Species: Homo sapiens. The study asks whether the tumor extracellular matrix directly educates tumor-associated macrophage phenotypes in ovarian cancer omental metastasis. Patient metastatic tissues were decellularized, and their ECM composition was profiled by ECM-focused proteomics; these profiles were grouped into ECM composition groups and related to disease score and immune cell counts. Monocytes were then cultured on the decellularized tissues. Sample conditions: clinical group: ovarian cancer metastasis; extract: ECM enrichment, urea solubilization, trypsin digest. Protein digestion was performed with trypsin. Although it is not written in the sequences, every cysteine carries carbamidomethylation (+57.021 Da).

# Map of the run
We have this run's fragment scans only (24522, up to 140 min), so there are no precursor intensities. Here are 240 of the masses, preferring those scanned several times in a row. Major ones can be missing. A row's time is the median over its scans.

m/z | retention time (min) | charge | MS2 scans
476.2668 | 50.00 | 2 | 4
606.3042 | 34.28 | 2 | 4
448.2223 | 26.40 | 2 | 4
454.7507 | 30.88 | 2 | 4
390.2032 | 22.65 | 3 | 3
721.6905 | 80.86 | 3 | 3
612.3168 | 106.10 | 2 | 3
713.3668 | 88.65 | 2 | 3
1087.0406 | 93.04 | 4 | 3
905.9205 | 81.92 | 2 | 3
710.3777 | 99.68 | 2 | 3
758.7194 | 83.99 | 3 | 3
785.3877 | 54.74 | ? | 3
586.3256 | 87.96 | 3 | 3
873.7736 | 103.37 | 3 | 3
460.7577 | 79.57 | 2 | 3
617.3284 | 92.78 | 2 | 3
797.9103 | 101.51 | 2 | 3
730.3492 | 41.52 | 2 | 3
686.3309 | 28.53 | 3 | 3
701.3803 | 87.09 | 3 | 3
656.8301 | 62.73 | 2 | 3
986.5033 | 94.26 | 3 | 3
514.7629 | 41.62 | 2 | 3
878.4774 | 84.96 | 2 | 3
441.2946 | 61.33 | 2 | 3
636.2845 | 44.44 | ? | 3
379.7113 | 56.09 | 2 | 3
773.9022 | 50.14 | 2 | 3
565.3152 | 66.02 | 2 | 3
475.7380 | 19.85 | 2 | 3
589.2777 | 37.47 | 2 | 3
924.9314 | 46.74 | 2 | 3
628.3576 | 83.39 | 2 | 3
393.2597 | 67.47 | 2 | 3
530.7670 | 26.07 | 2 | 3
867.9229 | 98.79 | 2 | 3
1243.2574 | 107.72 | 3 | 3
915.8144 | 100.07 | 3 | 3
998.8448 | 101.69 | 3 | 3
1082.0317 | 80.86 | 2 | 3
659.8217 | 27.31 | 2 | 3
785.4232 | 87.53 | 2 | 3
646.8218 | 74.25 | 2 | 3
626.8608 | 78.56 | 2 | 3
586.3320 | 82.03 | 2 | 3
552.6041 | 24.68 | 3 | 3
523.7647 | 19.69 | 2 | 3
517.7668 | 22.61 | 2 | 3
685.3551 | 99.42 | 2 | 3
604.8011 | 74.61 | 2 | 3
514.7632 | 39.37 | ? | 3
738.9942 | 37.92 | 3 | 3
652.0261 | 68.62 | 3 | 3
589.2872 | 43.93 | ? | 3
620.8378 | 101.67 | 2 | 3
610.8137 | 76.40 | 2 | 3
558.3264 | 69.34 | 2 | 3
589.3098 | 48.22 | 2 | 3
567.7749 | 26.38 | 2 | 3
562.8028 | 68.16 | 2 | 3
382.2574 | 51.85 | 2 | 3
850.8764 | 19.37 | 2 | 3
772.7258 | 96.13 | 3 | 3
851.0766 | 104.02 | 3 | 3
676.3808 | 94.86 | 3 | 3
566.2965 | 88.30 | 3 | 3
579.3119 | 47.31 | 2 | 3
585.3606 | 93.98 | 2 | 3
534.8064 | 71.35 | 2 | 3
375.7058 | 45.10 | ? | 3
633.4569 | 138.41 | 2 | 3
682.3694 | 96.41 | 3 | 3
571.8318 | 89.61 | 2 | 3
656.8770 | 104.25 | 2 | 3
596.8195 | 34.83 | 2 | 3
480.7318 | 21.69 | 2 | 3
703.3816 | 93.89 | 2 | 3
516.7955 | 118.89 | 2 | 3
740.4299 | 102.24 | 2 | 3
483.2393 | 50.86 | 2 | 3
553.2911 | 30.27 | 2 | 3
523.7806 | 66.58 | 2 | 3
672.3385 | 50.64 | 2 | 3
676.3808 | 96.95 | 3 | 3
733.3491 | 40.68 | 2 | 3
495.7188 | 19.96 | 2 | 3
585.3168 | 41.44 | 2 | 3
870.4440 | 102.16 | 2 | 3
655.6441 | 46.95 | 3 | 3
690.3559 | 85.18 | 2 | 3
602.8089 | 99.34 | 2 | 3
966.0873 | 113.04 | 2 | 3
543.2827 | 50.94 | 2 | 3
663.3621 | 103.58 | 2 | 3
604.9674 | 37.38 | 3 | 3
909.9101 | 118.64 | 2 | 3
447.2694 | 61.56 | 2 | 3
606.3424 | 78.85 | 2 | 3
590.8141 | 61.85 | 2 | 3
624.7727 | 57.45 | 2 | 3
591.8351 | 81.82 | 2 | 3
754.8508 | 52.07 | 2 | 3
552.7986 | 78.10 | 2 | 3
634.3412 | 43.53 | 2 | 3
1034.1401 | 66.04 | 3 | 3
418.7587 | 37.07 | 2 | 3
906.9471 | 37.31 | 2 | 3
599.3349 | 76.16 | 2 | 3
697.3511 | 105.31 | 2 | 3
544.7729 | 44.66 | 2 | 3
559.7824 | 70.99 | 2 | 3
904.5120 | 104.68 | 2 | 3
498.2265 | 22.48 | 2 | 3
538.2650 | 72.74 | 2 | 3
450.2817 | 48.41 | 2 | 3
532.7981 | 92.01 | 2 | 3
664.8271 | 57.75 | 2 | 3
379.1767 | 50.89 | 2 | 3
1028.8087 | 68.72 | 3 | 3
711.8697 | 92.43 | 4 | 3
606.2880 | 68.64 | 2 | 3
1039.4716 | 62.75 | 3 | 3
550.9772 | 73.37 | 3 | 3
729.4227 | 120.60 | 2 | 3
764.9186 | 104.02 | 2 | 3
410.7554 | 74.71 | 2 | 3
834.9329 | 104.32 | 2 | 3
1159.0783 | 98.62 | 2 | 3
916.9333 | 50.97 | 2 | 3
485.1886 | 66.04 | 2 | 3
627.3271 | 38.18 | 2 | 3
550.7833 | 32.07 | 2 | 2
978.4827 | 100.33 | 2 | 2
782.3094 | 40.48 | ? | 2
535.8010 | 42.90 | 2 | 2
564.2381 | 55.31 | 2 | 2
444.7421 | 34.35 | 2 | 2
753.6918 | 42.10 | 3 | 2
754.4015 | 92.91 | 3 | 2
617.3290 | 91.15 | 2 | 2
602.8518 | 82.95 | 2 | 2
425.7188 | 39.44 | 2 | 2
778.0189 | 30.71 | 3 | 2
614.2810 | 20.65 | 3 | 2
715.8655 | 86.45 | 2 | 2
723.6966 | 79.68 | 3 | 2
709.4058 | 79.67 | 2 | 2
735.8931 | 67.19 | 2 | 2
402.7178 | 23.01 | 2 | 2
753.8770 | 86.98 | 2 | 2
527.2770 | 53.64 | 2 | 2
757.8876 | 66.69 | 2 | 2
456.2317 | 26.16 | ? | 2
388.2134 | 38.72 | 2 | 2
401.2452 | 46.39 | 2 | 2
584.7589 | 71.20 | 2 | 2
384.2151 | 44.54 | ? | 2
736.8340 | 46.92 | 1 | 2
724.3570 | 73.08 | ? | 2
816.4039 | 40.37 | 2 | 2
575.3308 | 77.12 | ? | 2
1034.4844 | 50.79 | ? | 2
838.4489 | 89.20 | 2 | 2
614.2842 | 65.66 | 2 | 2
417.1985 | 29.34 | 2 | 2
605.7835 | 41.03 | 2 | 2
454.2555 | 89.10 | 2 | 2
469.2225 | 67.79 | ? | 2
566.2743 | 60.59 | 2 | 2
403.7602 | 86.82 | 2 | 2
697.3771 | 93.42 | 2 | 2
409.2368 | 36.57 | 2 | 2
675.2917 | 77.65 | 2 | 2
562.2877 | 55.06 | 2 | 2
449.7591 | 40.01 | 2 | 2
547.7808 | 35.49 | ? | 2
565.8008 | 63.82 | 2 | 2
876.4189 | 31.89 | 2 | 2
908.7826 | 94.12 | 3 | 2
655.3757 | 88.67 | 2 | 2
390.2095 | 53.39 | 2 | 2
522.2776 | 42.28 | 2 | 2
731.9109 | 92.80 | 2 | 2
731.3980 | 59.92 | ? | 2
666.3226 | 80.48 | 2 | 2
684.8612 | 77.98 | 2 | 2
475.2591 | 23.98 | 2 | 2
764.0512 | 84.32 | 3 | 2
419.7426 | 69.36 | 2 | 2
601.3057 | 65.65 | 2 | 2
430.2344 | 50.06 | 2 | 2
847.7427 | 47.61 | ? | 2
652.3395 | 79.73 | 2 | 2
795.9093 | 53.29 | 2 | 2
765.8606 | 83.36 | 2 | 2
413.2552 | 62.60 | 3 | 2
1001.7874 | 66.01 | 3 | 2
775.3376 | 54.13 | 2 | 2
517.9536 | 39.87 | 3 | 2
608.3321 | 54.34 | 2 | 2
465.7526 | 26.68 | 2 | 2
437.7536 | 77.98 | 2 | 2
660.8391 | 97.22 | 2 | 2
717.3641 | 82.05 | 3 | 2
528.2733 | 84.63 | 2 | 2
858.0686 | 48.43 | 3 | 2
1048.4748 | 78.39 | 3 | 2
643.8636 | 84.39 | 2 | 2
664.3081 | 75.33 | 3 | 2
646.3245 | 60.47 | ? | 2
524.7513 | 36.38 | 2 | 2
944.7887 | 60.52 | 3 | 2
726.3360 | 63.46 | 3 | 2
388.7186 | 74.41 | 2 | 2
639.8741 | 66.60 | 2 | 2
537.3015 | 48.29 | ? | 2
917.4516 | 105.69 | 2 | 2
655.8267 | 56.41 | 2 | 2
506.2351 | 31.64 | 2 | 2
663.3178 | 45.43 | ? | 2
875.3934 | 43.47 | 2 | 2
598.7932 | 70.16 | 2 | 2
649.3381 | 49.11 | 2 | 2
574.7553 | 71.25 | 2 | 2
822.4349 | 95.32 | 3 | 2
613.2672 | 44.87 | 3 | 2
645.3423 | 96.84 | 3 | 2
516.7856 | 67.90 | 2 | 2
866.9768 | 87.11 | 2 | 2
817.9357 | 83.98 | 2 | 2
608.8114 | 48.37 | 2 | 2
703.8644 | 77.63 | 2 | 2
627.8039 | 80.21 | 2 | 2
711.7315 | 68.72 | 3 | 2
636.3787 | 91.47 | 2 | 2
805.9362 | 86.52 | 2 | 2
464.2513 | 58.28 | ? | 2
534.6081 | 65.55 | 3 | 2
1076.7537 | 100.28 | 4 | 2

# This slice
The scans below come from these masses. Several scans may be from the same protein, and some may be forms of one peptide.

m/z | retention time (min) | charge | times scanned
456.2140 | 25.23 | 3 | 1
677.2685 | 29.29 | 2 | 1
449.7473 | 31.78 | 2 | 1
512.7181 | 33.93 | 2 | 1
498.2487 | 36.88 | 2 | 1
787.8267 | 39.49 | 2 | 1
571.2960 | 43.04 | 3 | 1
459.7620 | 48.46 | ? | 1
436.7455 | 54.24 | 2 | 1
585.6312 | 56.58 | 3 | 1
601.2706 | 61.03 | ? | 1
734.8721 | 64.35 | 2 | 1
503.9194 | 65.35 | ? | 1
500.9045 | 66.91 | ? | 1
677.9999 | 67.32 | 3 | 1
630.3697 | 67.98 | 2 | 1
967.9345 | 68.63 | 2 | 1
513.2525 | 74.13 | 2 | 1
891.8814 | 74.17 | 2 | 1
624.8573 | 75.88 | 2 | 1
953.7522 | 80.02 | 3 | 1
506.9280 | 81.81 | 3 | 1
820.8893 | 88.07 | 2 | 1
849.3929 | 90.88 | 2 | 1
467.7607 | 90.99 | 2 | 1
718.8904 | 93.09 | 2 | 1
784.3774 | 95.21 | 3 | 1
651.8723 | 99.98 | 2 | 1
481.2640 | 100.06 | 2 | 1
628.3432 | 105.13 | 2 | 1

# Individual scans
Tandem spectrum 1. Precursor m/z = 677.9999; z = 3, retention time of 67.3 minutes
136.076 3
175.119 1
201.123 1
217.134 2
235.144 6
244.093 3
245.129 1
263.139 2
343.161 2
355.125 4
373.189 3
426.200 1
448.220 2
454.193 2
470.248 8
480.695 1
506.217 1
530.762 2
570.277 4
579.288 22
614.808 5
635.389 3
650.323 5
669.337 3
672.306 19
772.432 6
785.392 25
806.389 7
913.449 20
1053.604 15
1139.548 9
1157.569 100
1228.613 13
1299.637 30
Call: YVQDQVAAPFQLSN[Deamidated]HTGR
Conf.: 98%
Fragment assignments: 1157.569 (y(10)), 1299.637 (y(12)), 785.392 (y(7)), 579.288 (y(10)^2), 913.449 (y(8)), 672.306 (y(6)), 1228.613 (y(11)), 470.248 (y(4)), 235.144 (a(2)), 650.323 (y(12)^2), 614.808 (y(11)^2), 373.189 (b(3)-H2O), 244.093 (int. QD), 136.076 (immonium Y), 343.161 (int. VQD), 448.220 (y(8)-H2O^2), 263.139 (b(2)), 530.762 (y(9)^2), 245.129 (b(2)-H2O), 201.123 (int. LS), 175.119 (y(1))

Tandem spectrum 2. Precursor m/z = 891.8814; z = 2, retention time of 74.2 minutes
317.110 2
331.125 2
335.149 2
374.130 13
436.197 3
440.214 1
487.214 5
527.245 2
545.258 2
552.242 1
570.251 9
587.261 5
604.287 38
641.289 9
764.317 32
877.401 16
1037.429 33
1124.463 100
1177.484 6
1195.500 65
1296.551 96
Call: [Carbamyl]-SADGLTASCLCPATCR
Conf.: 85%
Alternative assignments: something else 15%
Fragment assignments: 1124.463 (y(9)), 1296.551 (y(11)), 1195.500 (y(10)), 604.287 (y(5)), 1037.429 (y(8)), 764.317 (y(6)), 877.401 (y(7)), 374.130 (b(4)), 641.289 (b(7)-H2O), 570.251 (b(6)-H2O), 1177.484 (y(10)-H2O), 587.261 (y(5)-NH3), 487.214 (b(5)), 436.197 (y(3)), 317.110 (b(3)), 335.149 (y(2))

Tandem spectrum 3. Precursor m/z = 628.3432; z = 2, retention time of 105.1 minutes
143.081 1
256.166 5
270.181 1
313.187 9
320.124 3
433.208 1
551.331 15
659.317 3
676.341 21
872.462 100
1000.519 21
Call: [Carbamyl]-VLGAPVPAFEGR
Conf.: 40%
Alternative assignments: something else 60%
Fragment assignments: 872.462 (y(8)), 676.341 (y(6)), 1000.519 (y(10)), 313.187 (b(3)), 256.166 (b(2)), 659.317 (y(6)-NH3), 143.081 (b(1))

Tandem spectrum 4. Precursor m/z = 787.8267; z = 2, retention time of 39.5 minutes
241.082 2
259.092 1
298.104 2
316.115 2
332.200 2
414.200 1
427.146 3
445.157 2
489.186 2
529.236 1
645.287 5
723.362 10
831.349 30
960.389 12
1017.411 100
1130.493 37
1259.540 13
Call: EGEELGEGERPEED
Conf.: 99%
Fragment assignments: 1017.411 (y(9)), 1130.493 (y(10)), 831.349 (y(7)), 1259.540 (y(11)), 960.389 (y(8)), 645.287 (y(5)), 427.146 (b(4)-H2O), 298.104 (b(3)-H2O), 316.115 (b(3)), 241.082 (int. EE-H2O), 489.186 (y(4)), 445.157 (b(4)), 259.092 (int. EE)

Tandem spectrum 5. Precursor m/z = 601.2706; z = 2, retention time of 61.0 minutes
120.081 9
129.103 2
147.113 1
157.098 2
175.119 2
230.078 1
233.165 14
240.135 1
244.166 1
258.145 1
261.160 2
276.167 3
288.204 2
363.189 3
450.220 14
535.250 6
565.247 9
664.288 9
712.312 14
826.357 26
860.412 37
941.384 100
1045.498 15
Call: FLDNFDSSEK
Conf.: 99%
Fragment assignments: 941.384 (y(8)), 826.357 (y(7)), 712.312 (y(6)), 450.220 (y(4)), 233.165 (a(2)), 120.081 (immonium F), 565.247 (y(5)), 363.189 (y(3)), 261.160 (b(2)), 129.103 (y(1)-H2O), 230.078 (int. DN), 258.145 (y(2)-H2O), 147.113 (y(1))

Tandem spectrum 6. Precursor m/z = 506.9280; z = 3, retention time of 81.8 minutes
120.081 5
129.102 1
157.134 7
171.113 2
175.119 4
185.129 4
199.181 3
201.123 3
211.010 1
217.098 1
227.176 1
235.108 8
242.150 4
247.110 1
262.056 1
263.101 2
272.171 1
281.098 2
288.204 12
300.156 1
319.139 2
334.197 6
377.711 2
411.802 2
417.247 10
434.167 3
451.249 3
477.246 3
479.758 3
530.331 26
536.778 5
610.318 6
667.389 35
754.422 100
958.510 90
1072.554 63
Call: LADFNGFSHLELR
Conf.: 99%
Fragment assignments: 754.422 (y(6)), 958.510 (y(8)), 1072.554 (y(9)), 667.389 (y(5)), 530.331 (y(4)), 288.204 (y(2)), 417.247 (y(3)), 235.108 (int. FS), 157.134 (a(2)), 610.318 (y(10)^2), 334.197 (y(5)^2), 120.081 (immonium F), 536.778 (y(9)^2), 175.119 (y(1)), 185.129 (b(2)), 434.167 (int. DFNG), 479.758 (y(8)^2), 451.249 (y(7)^2), 263.101 (int. DF), 319.139 (int. FNG), 377.711 (y(6)^2), 300.156 (b(3)), 217.098 (int. FS-H2O)

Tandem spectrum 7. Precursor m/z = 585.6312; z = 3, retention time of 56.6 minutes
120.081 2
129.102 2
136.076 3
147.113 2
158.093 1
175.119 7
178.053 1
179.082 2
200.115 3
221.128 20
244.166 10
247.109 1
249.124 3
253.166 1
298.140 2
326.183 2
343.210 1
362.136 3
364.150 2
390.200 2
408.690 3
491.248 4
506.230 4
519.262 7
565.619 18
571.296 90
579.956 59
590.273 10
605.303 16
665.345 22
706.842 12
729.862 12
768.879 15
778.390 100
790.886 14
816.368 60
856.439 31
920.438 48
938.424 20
Call: [Carbamyl]-RPEMLLRPESCPAR
Conf.: 85%
Alternative assignments: something else 15%
Fragment assignments: 778.390 (y(13)^2), 816.368 (y(7)), 579.956 (precursor-NH3^3), 665.345 (y(11)^2), 790.886 (b(13)^2), 729.862 (y(12)^2), 706.842 (b(11)^2), 590.273 (y(5)), 519.262 (y(13)^3), 175.119 (y(1)), 408.690 (y(7)^2), 200.115 (b(1)), 326.183 (y(3)-NH3), 158.093 (y(1)-NH3), 343.210 (y(3))

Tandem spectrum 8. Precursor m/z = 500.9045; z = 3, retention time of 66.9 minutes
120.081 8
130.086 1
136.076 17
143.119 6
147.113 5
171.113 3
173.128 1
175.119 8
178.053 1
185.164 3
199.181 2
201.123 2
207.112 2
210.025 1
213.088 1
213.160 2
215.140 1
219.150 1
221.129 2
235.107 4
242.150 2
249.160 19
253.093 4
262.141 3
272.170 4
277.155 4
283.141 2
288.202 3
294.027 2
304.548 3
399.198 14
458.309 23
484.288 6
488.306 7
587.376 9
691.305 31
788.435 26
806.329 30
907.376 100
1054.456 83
Call: LYAVFTDYEHDK
Conf.: 99%
Fragment assignments: 907.376 (y(7)), 1054.456 (y(8)), 691.305 (y(5)), 806.329 (y(6)), 249.160 (a(2)), 136.076 (immonium Y), 399.198 (y(3)), 120.081 (immonium F), 143.119 (int. AV-CO), 147.113 (y(1)), 253.093 (int. HD), 235.107 (int. YA), 277.155 (b(2)), 171.113 (int. AV), 262.141 (y(2)), 207.112 (int. YA-CO), 130.086 (y(1)-NH3)

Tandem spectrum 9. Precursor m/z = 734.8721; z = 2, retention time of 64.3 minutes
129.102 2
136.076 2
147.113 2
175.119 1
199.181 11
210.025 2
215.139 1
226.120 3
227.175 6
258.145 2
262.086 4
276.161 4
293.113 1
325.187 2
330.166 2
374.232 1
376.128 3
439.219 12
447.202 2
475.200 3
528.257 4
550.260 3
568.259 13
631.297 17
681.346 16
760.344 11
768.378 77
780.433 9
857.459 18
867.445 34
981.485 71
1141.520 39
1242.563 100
Call: ILTCNVSLEYEK
Conf.: 99%
Fragment assignments: 1242.563 (y(10)), 768.378 (y(6)), 981.485 (y(8)), 1141.520 (y(9)), 867.445 (y(7)), 681.346 (y(5)), 568.259 (y(4)), 439.219 (y(3)), 199.181 (a(2)), 227.175 (b(2)), 262.086 (int. TC), 376.128 (int. TCN), 475.200 (int. TCNV), 258.145 (y(2)-H2O), 330.166 (int. SLE), 129.102 (y(1)-H2O), 147.113 (y(1)), 136.076 (immonium Y), 215.139 (int. LT), 293.113 (int. EY)

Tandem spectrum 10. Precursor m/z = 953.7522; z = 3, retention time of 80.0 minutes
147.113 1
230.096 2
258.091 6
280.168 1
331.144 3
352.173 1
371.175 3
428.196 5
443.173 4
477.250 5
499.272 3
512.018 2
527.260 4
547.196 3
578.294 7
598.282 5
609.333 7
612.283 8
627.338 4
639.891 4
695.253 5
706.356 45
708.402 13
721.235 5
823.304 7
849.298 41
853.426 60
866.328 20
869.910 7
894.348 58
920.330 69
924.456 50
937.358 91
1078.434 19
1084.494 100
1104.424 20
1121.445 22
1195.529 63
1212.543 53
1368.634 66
Call: no reliable match

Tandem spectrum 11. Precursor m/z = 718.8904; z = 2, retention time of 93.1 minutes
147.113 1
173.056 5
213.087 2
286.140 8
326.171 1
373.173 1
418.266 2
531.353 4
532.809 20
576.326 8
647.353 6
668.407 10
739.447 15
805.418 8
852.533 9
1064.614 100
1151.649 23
Call: [Carbamyl]-ELSPDIAHLASLK
Conf.: 90%
Fragment assignments: 1064.614 (y(10)), 1151.649 (y(11)), 532.809 (y(10)^2), 739.447 (y(7)), 668.407 (y(6)), 852.533 (y(8)), 286.140 (b(2)), 576.326 (y(11)^2), 647.353 (int. PDIAHL), 173.056 (b(1)), 531.353 (y(5)), 418.266 (y(4)), 213.087 (int. PD), 147.113 (y(1)), 373.173 (b(3)), 326.171 (int. PDI)

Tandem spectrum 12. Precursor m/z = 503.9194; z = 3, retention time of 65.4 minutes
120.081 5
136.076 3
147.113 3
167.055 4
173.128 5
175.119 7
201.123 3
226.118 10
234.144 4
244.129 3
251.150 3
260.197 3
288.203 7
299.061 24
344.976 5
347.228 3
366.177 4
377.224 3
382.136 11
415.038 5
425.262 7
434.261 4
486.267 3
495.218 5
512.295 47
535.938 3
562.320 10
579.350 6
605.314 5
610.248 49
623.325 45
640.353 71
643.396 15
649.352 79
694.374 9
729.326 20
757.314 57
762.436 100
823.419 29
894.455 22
Call: DEHLDFIQSHLR
Conf.: 99%
Fragment assignments: 640.353 (y(5)), 757.314 (b(6)), 610.248 (b(5)), 512.295 (y(4)), 623.325 (y(5)-NH3), 729.326 (a(6)), 382.136 (b(3)), 425.262 (y(3)), 288.203 (y(2)), 175.119 (y(1)), 120.081 (immonium F), 495.218 (b(4)), 366.177 (int. HLD), 377.224 (y(6)^2), 251.150 (int. HL)

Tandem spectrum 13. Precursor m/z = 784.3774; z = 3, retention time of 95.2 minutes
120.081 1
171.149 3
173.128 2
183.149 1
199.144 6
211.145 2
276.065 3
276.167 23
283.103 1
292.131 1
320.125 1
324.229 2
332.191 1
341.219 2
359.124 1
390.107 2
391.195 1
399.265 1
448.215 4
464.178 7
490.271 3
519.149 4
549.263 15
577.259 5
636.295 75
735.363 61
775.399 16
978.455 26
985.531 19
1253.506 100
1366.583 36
Call: VVISGFGDPLICDN[Deamidated]QVSTGDTR
Conf.: 55%
Alternative assignments: VVISGFGDPLICDNQ[Deamidated]VSTGDTR 45%
The peaks do not settle the modification site.
Fragment assignments (first sequence): 1253.506 (y(11)), 636.295 (y(6)), 735.363 (y(7)), 1366.583 (y(12)), 978.455 (y(9)), 276.167 (y(2)), 985.531 (b(10)), 775.399 (b(8)), 549.263 (y(5)), 199.144 (b(2)), 519.149 (int. CDN[Deamidated]Q), 448.215 (y(4)), 171.149 (a(2)), 276.065 (int. CD), 324.229 (int. PLI), 211.145 (int. PL), 183.149 (int. PL-CO), 391.195 (y(3)), 292.131 (int. SGF), 120.081 (immonium F), 320.125 (int. FGD)

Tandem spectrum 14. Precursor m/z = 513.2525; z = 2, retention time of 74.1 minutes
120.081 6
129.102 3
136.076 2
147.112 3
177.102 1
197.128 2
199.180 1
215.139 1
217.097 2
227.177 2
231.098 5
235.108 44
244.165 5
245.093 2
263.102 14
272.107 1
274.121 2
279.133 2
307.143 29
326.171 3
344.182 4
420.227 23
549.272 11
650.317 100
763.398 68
Call: DFITEICK
Conf.: 99%
Fragment assignments: 650.317 (y(5)), 763.398 (y(6)), 235.108 (a(2)), 307.143 (y(2)), 420.227 (y(3)), 263.102 (b(2)), 549.272 (y(4)), 120.081 (immonium F), 231.098 (int. TE), 344.182 (int. ITE), 147.112 (y(1)), 129.102 (y(1)-H2O), 326.171 (int. ITE-H2O), 274.121 (int. IC), 197.128 (int. IT-H2O), 245.093 (b(2)-H2O), 215.139 (int. IT)

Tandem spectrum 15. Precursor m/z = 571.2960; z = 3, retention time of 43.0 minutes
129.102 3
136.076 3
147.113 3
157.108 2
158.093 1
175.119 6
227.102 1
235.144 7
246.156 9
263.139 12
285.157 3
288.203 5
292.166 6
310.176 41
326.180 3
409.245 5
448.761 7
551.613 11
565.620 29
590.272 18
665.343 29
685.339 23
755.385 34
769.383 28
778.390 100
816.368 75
Against scan 7, this peptide measures about 43.01 Da lighter. The peaks in common include scan 7's y(1), y(5), y(7), y(11)^2 and y(13)^2. Moved by the same mass, divided by the ion's charge: that scan's b(11)^2 to 685.339, b(13)^2 to 769.383.
Call: RPEMLLRPESCPAR
Conf.: 99%
Fragment assignments: 778.390 (y(13)^2), 816.368 (y(7)), 565.620 (precursor-NH3^3), 665.343 (y(11)^2), 769.383 (b(13)^2), 685.339 (b(11)^2), 590.272 (y(5)), 246.156 (y(2)), 448.761 (b(7)^2), 175.119 (y(1)), 326.180 (y(3)-NH3), 157.108 (y(1)-H2O), 227.102 (int. PE), 158.093 (y(1)-NH3)

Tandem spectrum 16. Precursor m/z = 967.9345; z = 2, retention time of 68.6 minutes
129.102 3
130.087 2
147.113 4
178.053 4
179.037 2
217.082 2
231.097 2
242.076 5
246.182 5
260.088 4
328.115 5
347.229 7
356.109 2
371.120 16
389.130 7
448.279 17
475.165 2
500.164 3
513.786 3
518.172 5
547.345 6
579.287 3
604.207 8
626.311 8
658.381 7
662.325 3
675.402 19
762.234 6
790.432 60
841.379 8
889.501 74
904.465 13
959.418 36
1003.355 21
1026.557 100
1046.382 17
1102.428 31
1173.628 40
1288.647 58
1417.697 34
Call: [Carbamyl]-DTEEEDFHVDQVTTVK
Conf.: 85%
Alternative assignments: something else 15%
Fragment assignments: 1026.557 (y(9)), 889.501 (y(8)), 790.432 (y(7)), 1288.647 (y(11)), 1173.628 (y(10)), 959.418 (precursor-NH3^2), 1417.697 (y(12)), 675.402 (y(6)), 1046.382 (b(8)), 448.279 (y(4)), 371.120 (b(3)-H2O), 389.130 (b(3)), 658.381 (y(6)-NH3), 347.229 (y(3)), 762.234 (b(6)), 547.345 (y(5)), 246.182 (y(2)), 518.172 (b(4)), 242.076 (b(2)-H2O), 147.113 (y(1)), 260.088 (b(2)), 513.786 (y(9)^2), 500.164 (b(4)-H2O), 129.102 (y(1)-H2O), 231.097 (int. TE), 130.087 (y(1)-NH3)

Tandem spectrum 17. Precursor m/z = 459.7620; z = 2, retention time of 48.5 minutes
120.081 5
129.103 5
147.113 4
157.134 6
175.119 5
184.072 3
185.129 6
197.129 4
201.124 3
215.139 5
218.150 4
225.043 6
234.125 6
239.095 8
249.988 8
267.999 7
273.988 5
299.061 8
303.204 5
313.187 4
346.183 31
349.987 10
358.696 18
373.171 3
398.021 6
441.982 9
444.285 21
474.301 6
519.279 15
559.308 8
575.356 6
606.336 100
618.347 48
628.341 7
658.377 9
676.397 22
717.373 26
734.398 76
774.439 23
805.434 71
Call: LAQFIGNR
Conf.: 99%
Fragment assignments: 606.336 (y(5)), 734.398 (y(6)), 805.434 (y(7)), 346.183 (y(3)), 717.373 (y(6)-NH3), 185.129 (b(2)), 157.134 (a(2)), 120.081 (immonium F), 175.119 (y(1)), 313.187 (b(3))

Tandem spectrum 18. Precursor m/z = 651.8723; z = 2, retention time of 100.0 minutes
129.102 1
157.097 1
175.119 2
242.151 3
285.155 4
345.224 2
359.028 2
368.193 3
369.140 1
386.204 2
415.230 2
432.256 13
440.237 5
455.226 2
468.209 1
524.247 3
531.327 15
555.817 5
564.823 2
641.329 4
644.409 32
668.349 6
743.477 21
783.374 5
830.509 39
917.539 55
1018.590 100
Call: [Carbamyl]-LQTSSVLVSGLR
Conf.: 90%
Fragment assignments: 1018.590 (y(10)), 917.539 (y(9)), 830.509 (y(8)), 644.409 (y(6)), 743.477 (y(7)), 531.327 (y(5)), 432.256 (y(4)), 285.155 (b(2)), 641.329 (b(6)-H2O), 368.193 (b(3)-H2O), 386.204 (b(3)), 345.224 (y(3)), 564.823 (y(11)-H2O^2), 455.226 (b(4)-H2O), 415.230 (y(4)-NH3), 175.119 (y(1)), 157.097 (b(1)), 129.102 (a(1))

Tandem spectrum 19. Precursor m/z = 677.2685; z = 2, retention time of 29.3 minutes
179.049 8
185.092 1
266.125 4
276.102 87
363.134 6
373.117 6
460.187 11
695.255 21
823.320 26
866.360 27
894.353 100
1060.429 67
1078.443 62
Call: HQGPCDQAPSPC
Conf.: 99%
Fragment assignments: 894.353 (b(8)), 276.102 (y(2)), 1060.429 (b(10)-H2O), 1078.443 (b(10)), 866.360 (a(8)), 823.320 (b(7)), 695.255 (b(6)), 460.187 (y(4)), 179.049 (y(1)), 363.134 (y(3)), 373.117 (int. PCD), 266.125 (b(2)), 185.092 (int. PS)

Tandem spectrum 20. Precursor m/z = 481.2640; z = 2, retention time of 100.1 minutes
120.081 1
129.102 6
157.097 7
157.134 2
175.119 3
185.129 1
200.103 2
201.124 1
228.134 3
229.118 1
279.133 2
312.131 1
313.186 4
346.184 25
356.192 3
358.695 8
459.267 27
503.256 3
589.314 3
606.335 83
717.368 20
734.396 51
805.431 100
Against scan 17, the neutral mass is about 43.00 Da heavier. The peaks in common include scan 17's y(1), y(3), y(5), y(6) and y(7). Moved by the same mass: that scan's b(2) to 228.134, b(3) to 356.192.
Call: [Carbamyl]-LAQFIGNR
Conf.: 85%
Alternative assignments: something else 15%
Fragment assignments: 805.431 (y(7)), 606.335 (y(5)), 734.396 (y(6)), 459.267 (y(4)), 346.184 (y(3)), 717.368 (y(6)-NH3), 157.097 (b(1)), 129.102 (a(1)), 589.314 (y(5)-NH3), 175.119 (y(1)), 356.192 (b(3)), 228.134 (b(2)), 503.256 (b(4)), 200.103 (int. AQ), 120.081 (immonium F)

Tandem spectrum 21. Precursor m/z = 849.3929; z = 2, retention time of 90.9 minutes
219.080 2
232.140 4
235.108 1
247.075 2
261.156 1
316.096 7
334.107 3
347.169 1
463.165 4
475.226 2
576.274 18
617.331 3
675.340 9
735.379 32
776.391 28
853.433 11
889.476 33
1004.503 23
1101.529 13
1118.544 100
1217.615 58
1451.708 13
Call: N[Deamidated]MSFVNDLTVTQDGR
Conf.: 98%
Fragment assignments: 1118.544 (y(10)), 1217.615 (y(11)), 889.476 (y(8)), 776.391 (y(7)), 1004.503 (y(9)), 576.274 (y(5)), 1451.708 (y(13)), 675.340 (y(6)), 316.096 (b(3)-H2O), 463.165 (b(4)-H2O), 232.140 (y(2)), 334.107 (b(3)), 475.226 (y(4)), 247.075 (b(2)), 219.080 (a(2)), 347.169 (y(3)), 235.108 (int. SF)

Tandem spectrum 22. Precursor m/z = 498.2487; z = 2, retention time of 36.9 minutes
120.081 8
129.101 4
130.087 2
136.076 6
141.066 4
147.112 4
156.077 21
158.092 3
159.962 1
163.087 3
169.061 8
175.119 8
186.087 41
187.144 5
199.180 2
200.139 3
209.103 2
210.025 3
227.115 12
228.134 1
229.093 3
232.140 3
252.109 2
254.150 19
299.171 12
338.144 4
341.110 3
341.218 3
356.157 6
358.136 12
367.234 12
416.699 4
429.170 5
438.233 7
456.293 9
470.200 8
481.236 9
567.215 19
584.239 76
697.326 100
Call: ANLLNNEAH
Conf.: 99%
Fragment assignments: 697.326 (y(6)), 584.239 (y(5)), 186.087 (b(2)), 156.077 (y(1)), 567.215 (y(5)-NH3), 358.136 (int. NNE), 227.115 (y(2)), 299.171 (b(3)), 470.200 (y(4)), 169.061 (b(2)-NH3), 356.157 (y(3)), 429.170 (int. NNEA), 338.144 (y(3)-H2O), 229.093 (int. NN), 341.218 (int. NLL), 200.139 (int. NL-CO), 158.092 (a(2)), 209.103 (y(2)-H2O), 228.134 (int. NL)

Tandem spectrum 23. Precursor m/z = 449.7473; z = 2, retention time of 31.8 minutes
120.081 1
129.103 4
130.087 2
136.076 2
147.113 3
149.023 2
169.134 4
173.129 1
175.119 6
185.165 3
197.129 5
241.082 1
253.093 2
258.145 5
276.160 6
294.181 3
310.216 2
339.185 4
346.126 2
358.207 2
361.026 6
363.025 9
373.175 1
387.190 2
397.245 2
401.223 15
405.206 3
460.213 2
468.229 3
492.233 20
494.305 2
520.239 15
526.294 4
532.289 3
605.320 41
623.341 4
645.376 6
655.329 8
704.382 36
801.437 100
Call: PPVISEEK
Conf.: 99%
Fragment assignments: 801.437 (y(7)), 605.320 (y(5)), 704.382 (y(6)), 492.233 (y(4)), 401.223 (y(7)^2), 655.329 (int. PVISEE), 276.160 (y(2)), 197.129 (int. PV), 258.145 (y(2)-H2O), 129.103 (y(1)-H2O), 623.341 (b(6)), 169.134 (int. PV-CO), 294.181 (b(3)), 147.113 (y(1)), 405.206 (y(3)), 310.216 (int. PVI), 494.305 (b(5)), 130.087 (y(1)-NH3), 346.126 (int. SEE), 397.245 (int. PVIS), 387.190 (y(3)-H2O)

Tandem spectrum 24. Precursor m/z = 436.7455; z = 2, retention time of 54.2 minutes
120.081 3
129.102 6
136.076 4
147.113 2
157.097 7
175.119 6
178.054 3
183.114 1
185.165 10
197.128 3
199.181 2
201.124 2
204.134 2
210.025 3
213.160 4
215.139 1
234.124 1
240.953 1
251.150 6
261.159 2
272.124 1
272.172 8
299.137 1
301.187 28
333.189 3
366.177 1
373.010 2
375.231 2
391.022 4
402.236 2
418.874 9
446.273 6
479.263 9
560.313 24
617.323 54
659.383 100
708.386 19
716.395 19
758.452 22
Call: [Carbamyl]-LVGGTTPGK
Conf.: 90%
Fragment assignments: 617.323 (y(7)), 301.187 (y(3)), 716.395 (y(8)), 157.097 (b(1)), 129.102 (a(1)), 204.134 (y(2)), 402.236 (y(4)), 147.113 (y(1))

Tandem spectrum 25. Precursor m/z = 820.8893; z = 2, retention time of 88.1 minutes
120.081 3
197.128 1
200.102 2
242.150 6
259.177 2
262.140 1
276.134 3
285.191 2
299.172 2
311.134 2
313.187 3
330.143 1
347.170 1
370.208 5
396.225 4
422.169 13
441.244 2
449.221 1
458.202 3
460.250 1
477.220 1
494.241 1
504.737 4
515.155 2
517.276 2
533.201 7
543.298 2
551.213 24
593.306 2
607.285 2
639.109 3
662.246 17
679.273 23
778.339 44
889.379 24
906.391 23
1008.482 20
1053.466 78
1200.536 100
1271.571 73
Call: AGLQAFFQVQECN[Deamidated]K
Conf.: 99%
Fragment assignments: 1200.536 (y(9)), 1053.466 (y(8)), 1271.571 (y(10)), 778.339 (y(6)), 551.213 (y(4)), 889.379 (y(7)-NH3), 906.391 (y(7)), 679.273 (y(5)), 662.246 (y(5)-NH3), 422.169 (y(3)), 533.201 (y(4)-H2O), 242.150 (b(3)), 370.208 (b(4)), 120.081 (immonium F), 276.134 (int. FQ), 313.187 (int. LQA), 441.244 (b(5)), 200.102 (int. QA), 299.172 (int. GLQ), 494.241 (int. QAFF), 262.140 (y(2)), 347.170 (int. QAF)

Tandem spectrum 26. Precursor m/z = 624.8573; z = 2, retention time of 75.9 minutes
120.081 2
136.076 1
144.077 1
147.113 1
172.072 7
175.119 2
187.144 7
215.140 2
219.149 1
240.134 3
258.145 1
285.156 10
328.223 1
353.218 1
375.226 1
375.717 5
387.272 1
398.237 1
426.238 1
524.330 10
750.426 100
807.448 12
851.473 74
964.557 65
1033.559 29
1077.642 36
Call: [Carbamyl]-QLLTPEHVLR
Conf.: 85%
Alternative assignments: something else 15%
Fragment assignments: 750.426 (y(6)), 851.473 (y(7)), 964.557 (y(8)), 1077.642 (y(9)), 285.156 (b(2)), 524.330 (y(4)), 172.072 (b(1)), 187.144 (int. LT-CO), 375.717 (y(6)^2), 215.140 (int. LT), 175.119 (y(1)), 398.237 (b(3)), 144.077 (a(1)), 387.272 (y(3)), 426.238 (y(7)^2), 328.223 (int. LLT)

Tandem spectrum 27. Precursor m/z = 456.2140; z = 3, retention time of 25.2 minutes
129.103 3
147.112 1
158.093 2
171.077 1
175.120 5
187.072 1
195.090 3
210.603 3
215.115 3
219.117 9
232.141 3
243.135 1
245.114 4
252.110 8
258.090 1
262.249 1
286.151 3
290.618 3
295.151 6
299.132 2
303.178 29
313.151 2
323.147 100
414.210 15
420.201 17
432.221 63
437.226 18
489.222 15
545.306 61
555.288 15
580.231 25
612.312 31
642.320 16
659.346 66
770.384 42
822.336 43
Call: HGGAPCQNLEAGR
Conf.: 99%
Fragment assignments: 323.147 (b(4)), 659.346 (y(6)), 432.221 (y(4)), 545.306 (y(5)), 822.336 (b(8)), 770.384 (y(7)-NH3), 303.178 (y(3)), 580.231 (b(6)), 420.201 (b(5)), 642.320 (y(6)-NH3), 414.210 (y(4)-H2O), 252.110 (b(3)), 295.151 (a(4)), 175.120 (y(1)), 232.141 (y(2)), 290.618 (b(6)^2), 286.151 (y(3)-NH3), 210.603 (b(5)^2), 195.090 (b(2)), 215.115 (y(2)-NH3), 158.093 (y(1)-NH3), 243.135 (int. LE), 258.090 (int. PC)

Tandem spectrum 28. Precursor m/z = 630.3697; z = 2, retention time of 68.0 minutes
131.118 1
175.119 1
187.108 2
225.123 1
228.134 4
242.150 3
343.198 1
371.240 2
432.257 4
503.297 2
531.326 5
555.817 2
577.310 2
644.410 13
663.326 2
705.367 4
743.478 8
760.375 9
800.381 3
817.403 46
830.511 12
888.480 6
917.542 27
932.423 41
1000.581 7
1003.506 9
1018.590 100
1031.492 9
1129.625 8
Compared with scan 18, this peptide measures about 43.01 Da lighter. The peaks in common include scan 18's y(1), y(4), y(5), y(6), y(7), y(8), y(9) and y(10). Shifted by that mass: scan 18's b(2) to 242.150, b(3) to 343.198.
Call: LQTSSVLVSGLR
Conf.: 99%
Fragment assignments: 1018.590 (y(10)), 917.542 (y(9)), 644.410 (y(6)), 830.511 (y(8)), 1129.625 (y(11)-NH3), 743.478 (y(7)), 1000.581 (y(10)-H2O), 531.326 (y(5)), 432.257 (y(4)), 242.150 (b(2)), 187.108 (int. SV), 225.123 (b(2)-NH3), 175.119 (y(1)), 343.198 (b(3))

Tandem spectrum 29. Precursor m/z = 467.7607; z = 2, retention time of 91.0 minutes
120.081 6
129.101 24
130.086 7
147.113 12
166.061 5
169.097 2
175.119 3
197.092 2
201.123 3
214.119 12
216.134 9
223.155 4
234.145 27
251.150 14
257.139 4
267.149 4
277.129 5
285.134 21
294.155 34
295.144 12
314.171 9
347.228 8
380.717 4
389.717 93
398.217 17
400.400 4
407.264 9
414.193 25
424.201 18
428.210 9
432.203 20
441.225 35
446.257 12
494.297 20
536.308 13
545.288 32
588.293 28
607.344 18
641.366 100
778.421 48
Call: [Carbamyl]-IHFFLSK
Conf.: 90%
Fragment assignments: 641.366 (y(5)), 389.717 (y(6)^2), 778.421 (y(6)), 441.225 (b(3)), 294.155 (b(2)), 545.288 (int. HFFL), 588.293 (b(4)), 234.145 (y(2)), 129.101 (a(1)), 285.134 (int. HF), 432.203 (int. HFF), 494.297 (y(4)), 295.144 (int. FF), 147.113 (y(1)), 216.134 (y(2)-H2O), 347.228 (y(3)), 130.086 (y(1)-NH3), 120.081 (immonium F), 257.139 (int. HF-CO), 267.149 (int. FF-CO), 201.123 (int. LS)

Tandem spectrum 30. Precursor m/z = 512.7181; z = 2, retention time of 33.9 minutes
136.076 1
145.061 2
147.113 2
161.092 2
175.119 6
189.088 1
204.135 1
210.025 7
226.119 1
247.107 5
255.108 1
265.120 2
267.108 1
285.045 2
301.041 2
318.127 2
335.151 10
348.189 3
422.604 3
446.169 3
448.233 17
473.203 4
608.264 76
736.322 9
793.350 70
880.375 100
Call: SGSGQCLCR
Conf.: 99%
Fragment assignments: 880.375 (y(7)), 608.264 (y(4)), 793.350 (y(6)), 448.233 (y(3)), 335.151 (y(2)), 736.322 (y(5)), 175.119 (y(1)), 145.061 (b(2))

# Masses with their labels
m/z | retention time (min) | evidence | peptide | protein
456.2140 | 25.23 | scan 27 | HGGAPCQNLEAGR | AGRN
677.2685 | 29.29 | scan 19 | HQGPCDQAPSPC | AGRN
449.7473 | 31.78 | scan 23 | PPVISEEK | LTBP1
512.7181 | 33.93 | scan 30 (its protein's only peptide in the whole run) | SGSGQCLCR | STAB1 (rests on one peptide)
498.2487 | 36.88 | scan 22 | ANLLNNEAH | RECQL
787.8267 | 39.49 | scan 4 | EGEELGEGERPEED | CAVIN1
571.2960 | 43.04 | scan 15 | RPEMLLRPESCPAR | AGRN
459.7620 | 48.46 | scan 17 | LAQFIGNR | NOP56
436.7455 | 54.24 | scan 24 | [Carbamyl]-LVGGTTPGK | SUCLG1
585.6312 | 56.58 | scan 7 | [Carbamyl]-RPEMLLRPESCPAR | AGRN
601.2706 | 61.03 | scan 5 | FLDNFDSSEK | CAPS
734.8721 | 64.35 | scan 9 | ILTCNVSLEYEK | CCT6A
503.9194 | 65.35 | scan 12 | DEHLDFIQSHLR | DYNC1LI2
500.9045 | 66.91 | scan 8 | LYAVFTDYEHDK | PNPT1
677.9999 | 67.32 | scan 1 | YVQDQVAAPFQLSN[Deamidated]HTGR | LTBP1
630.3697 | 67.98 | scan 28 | LQTSSVLVSGLR | UBA1
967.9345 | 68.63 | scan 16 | [Carbamyl]-DTEEEDFHVDQVTTVK | SERPINA1
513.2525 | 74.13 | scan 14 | DFITEICK | PNPT1
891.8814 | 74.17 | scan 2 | [Carbamyl]-SADGLTASCLCPATCR | AGRN
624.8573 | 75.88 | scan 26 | [Carbamyl]-QLLTPEHVLR | AGRN
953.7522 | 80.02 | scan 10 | unknown | -
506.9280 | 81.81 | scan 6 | LADFNGFSHLELR | AGRN
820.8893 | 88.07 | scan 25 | AGLQAFFQVQECN[Deamidated]K | CP
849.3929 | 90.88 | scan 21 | N[Deamidated]MSFVNDLTVTQDGR | APMAP
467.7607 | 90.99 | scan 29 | [Carbamyl]-IHFFLSK | DEK
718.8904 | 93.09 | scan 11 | [Carbamyl]-ELSPDIAHLASLK | LRRC47
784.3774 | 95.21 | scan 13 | VVISGFGDPLICDN[Deamidated]QVSTGDTR (site uncertain) | AGRN
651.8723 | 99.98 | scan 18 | [Carbamyl]-LQTSSVLVSGLR | UBA1
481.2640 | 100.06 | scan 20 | [Carbamyl]-LAQFIGNR | NOP56
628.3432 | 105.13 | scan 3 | [Carbamyl]-VLGAPVPAFEGR (only a guess) | AGRN, if the peptide is right

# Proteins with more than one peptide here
- Scans 1 and 23: 2 peptides of Latent-transforming growth factor beta-binding protein 1 (LTBP1, Q14766). These scans cover residues 334-351 and 669-676 of its 1721 residues.
- Scans 2, 6, 7, 13, 15, 19, 26 and 27: 7 peptides of Agrin (AGRN, O00468). These scans cover residues 92-113, 262-277, 339-352, 457-468, 1559-1571, 1637-1649 and 1801-1810 of its 2068 residues. Scan 3 may belong here too.
- Scans 8 and 14: 2 peptides of Polyribonucleotide nucleotidyltransferase 1, mitochondrial (PNPT1, Q8TCS8). These scans cover residues 295-306 and 662-669 of its 783 residues.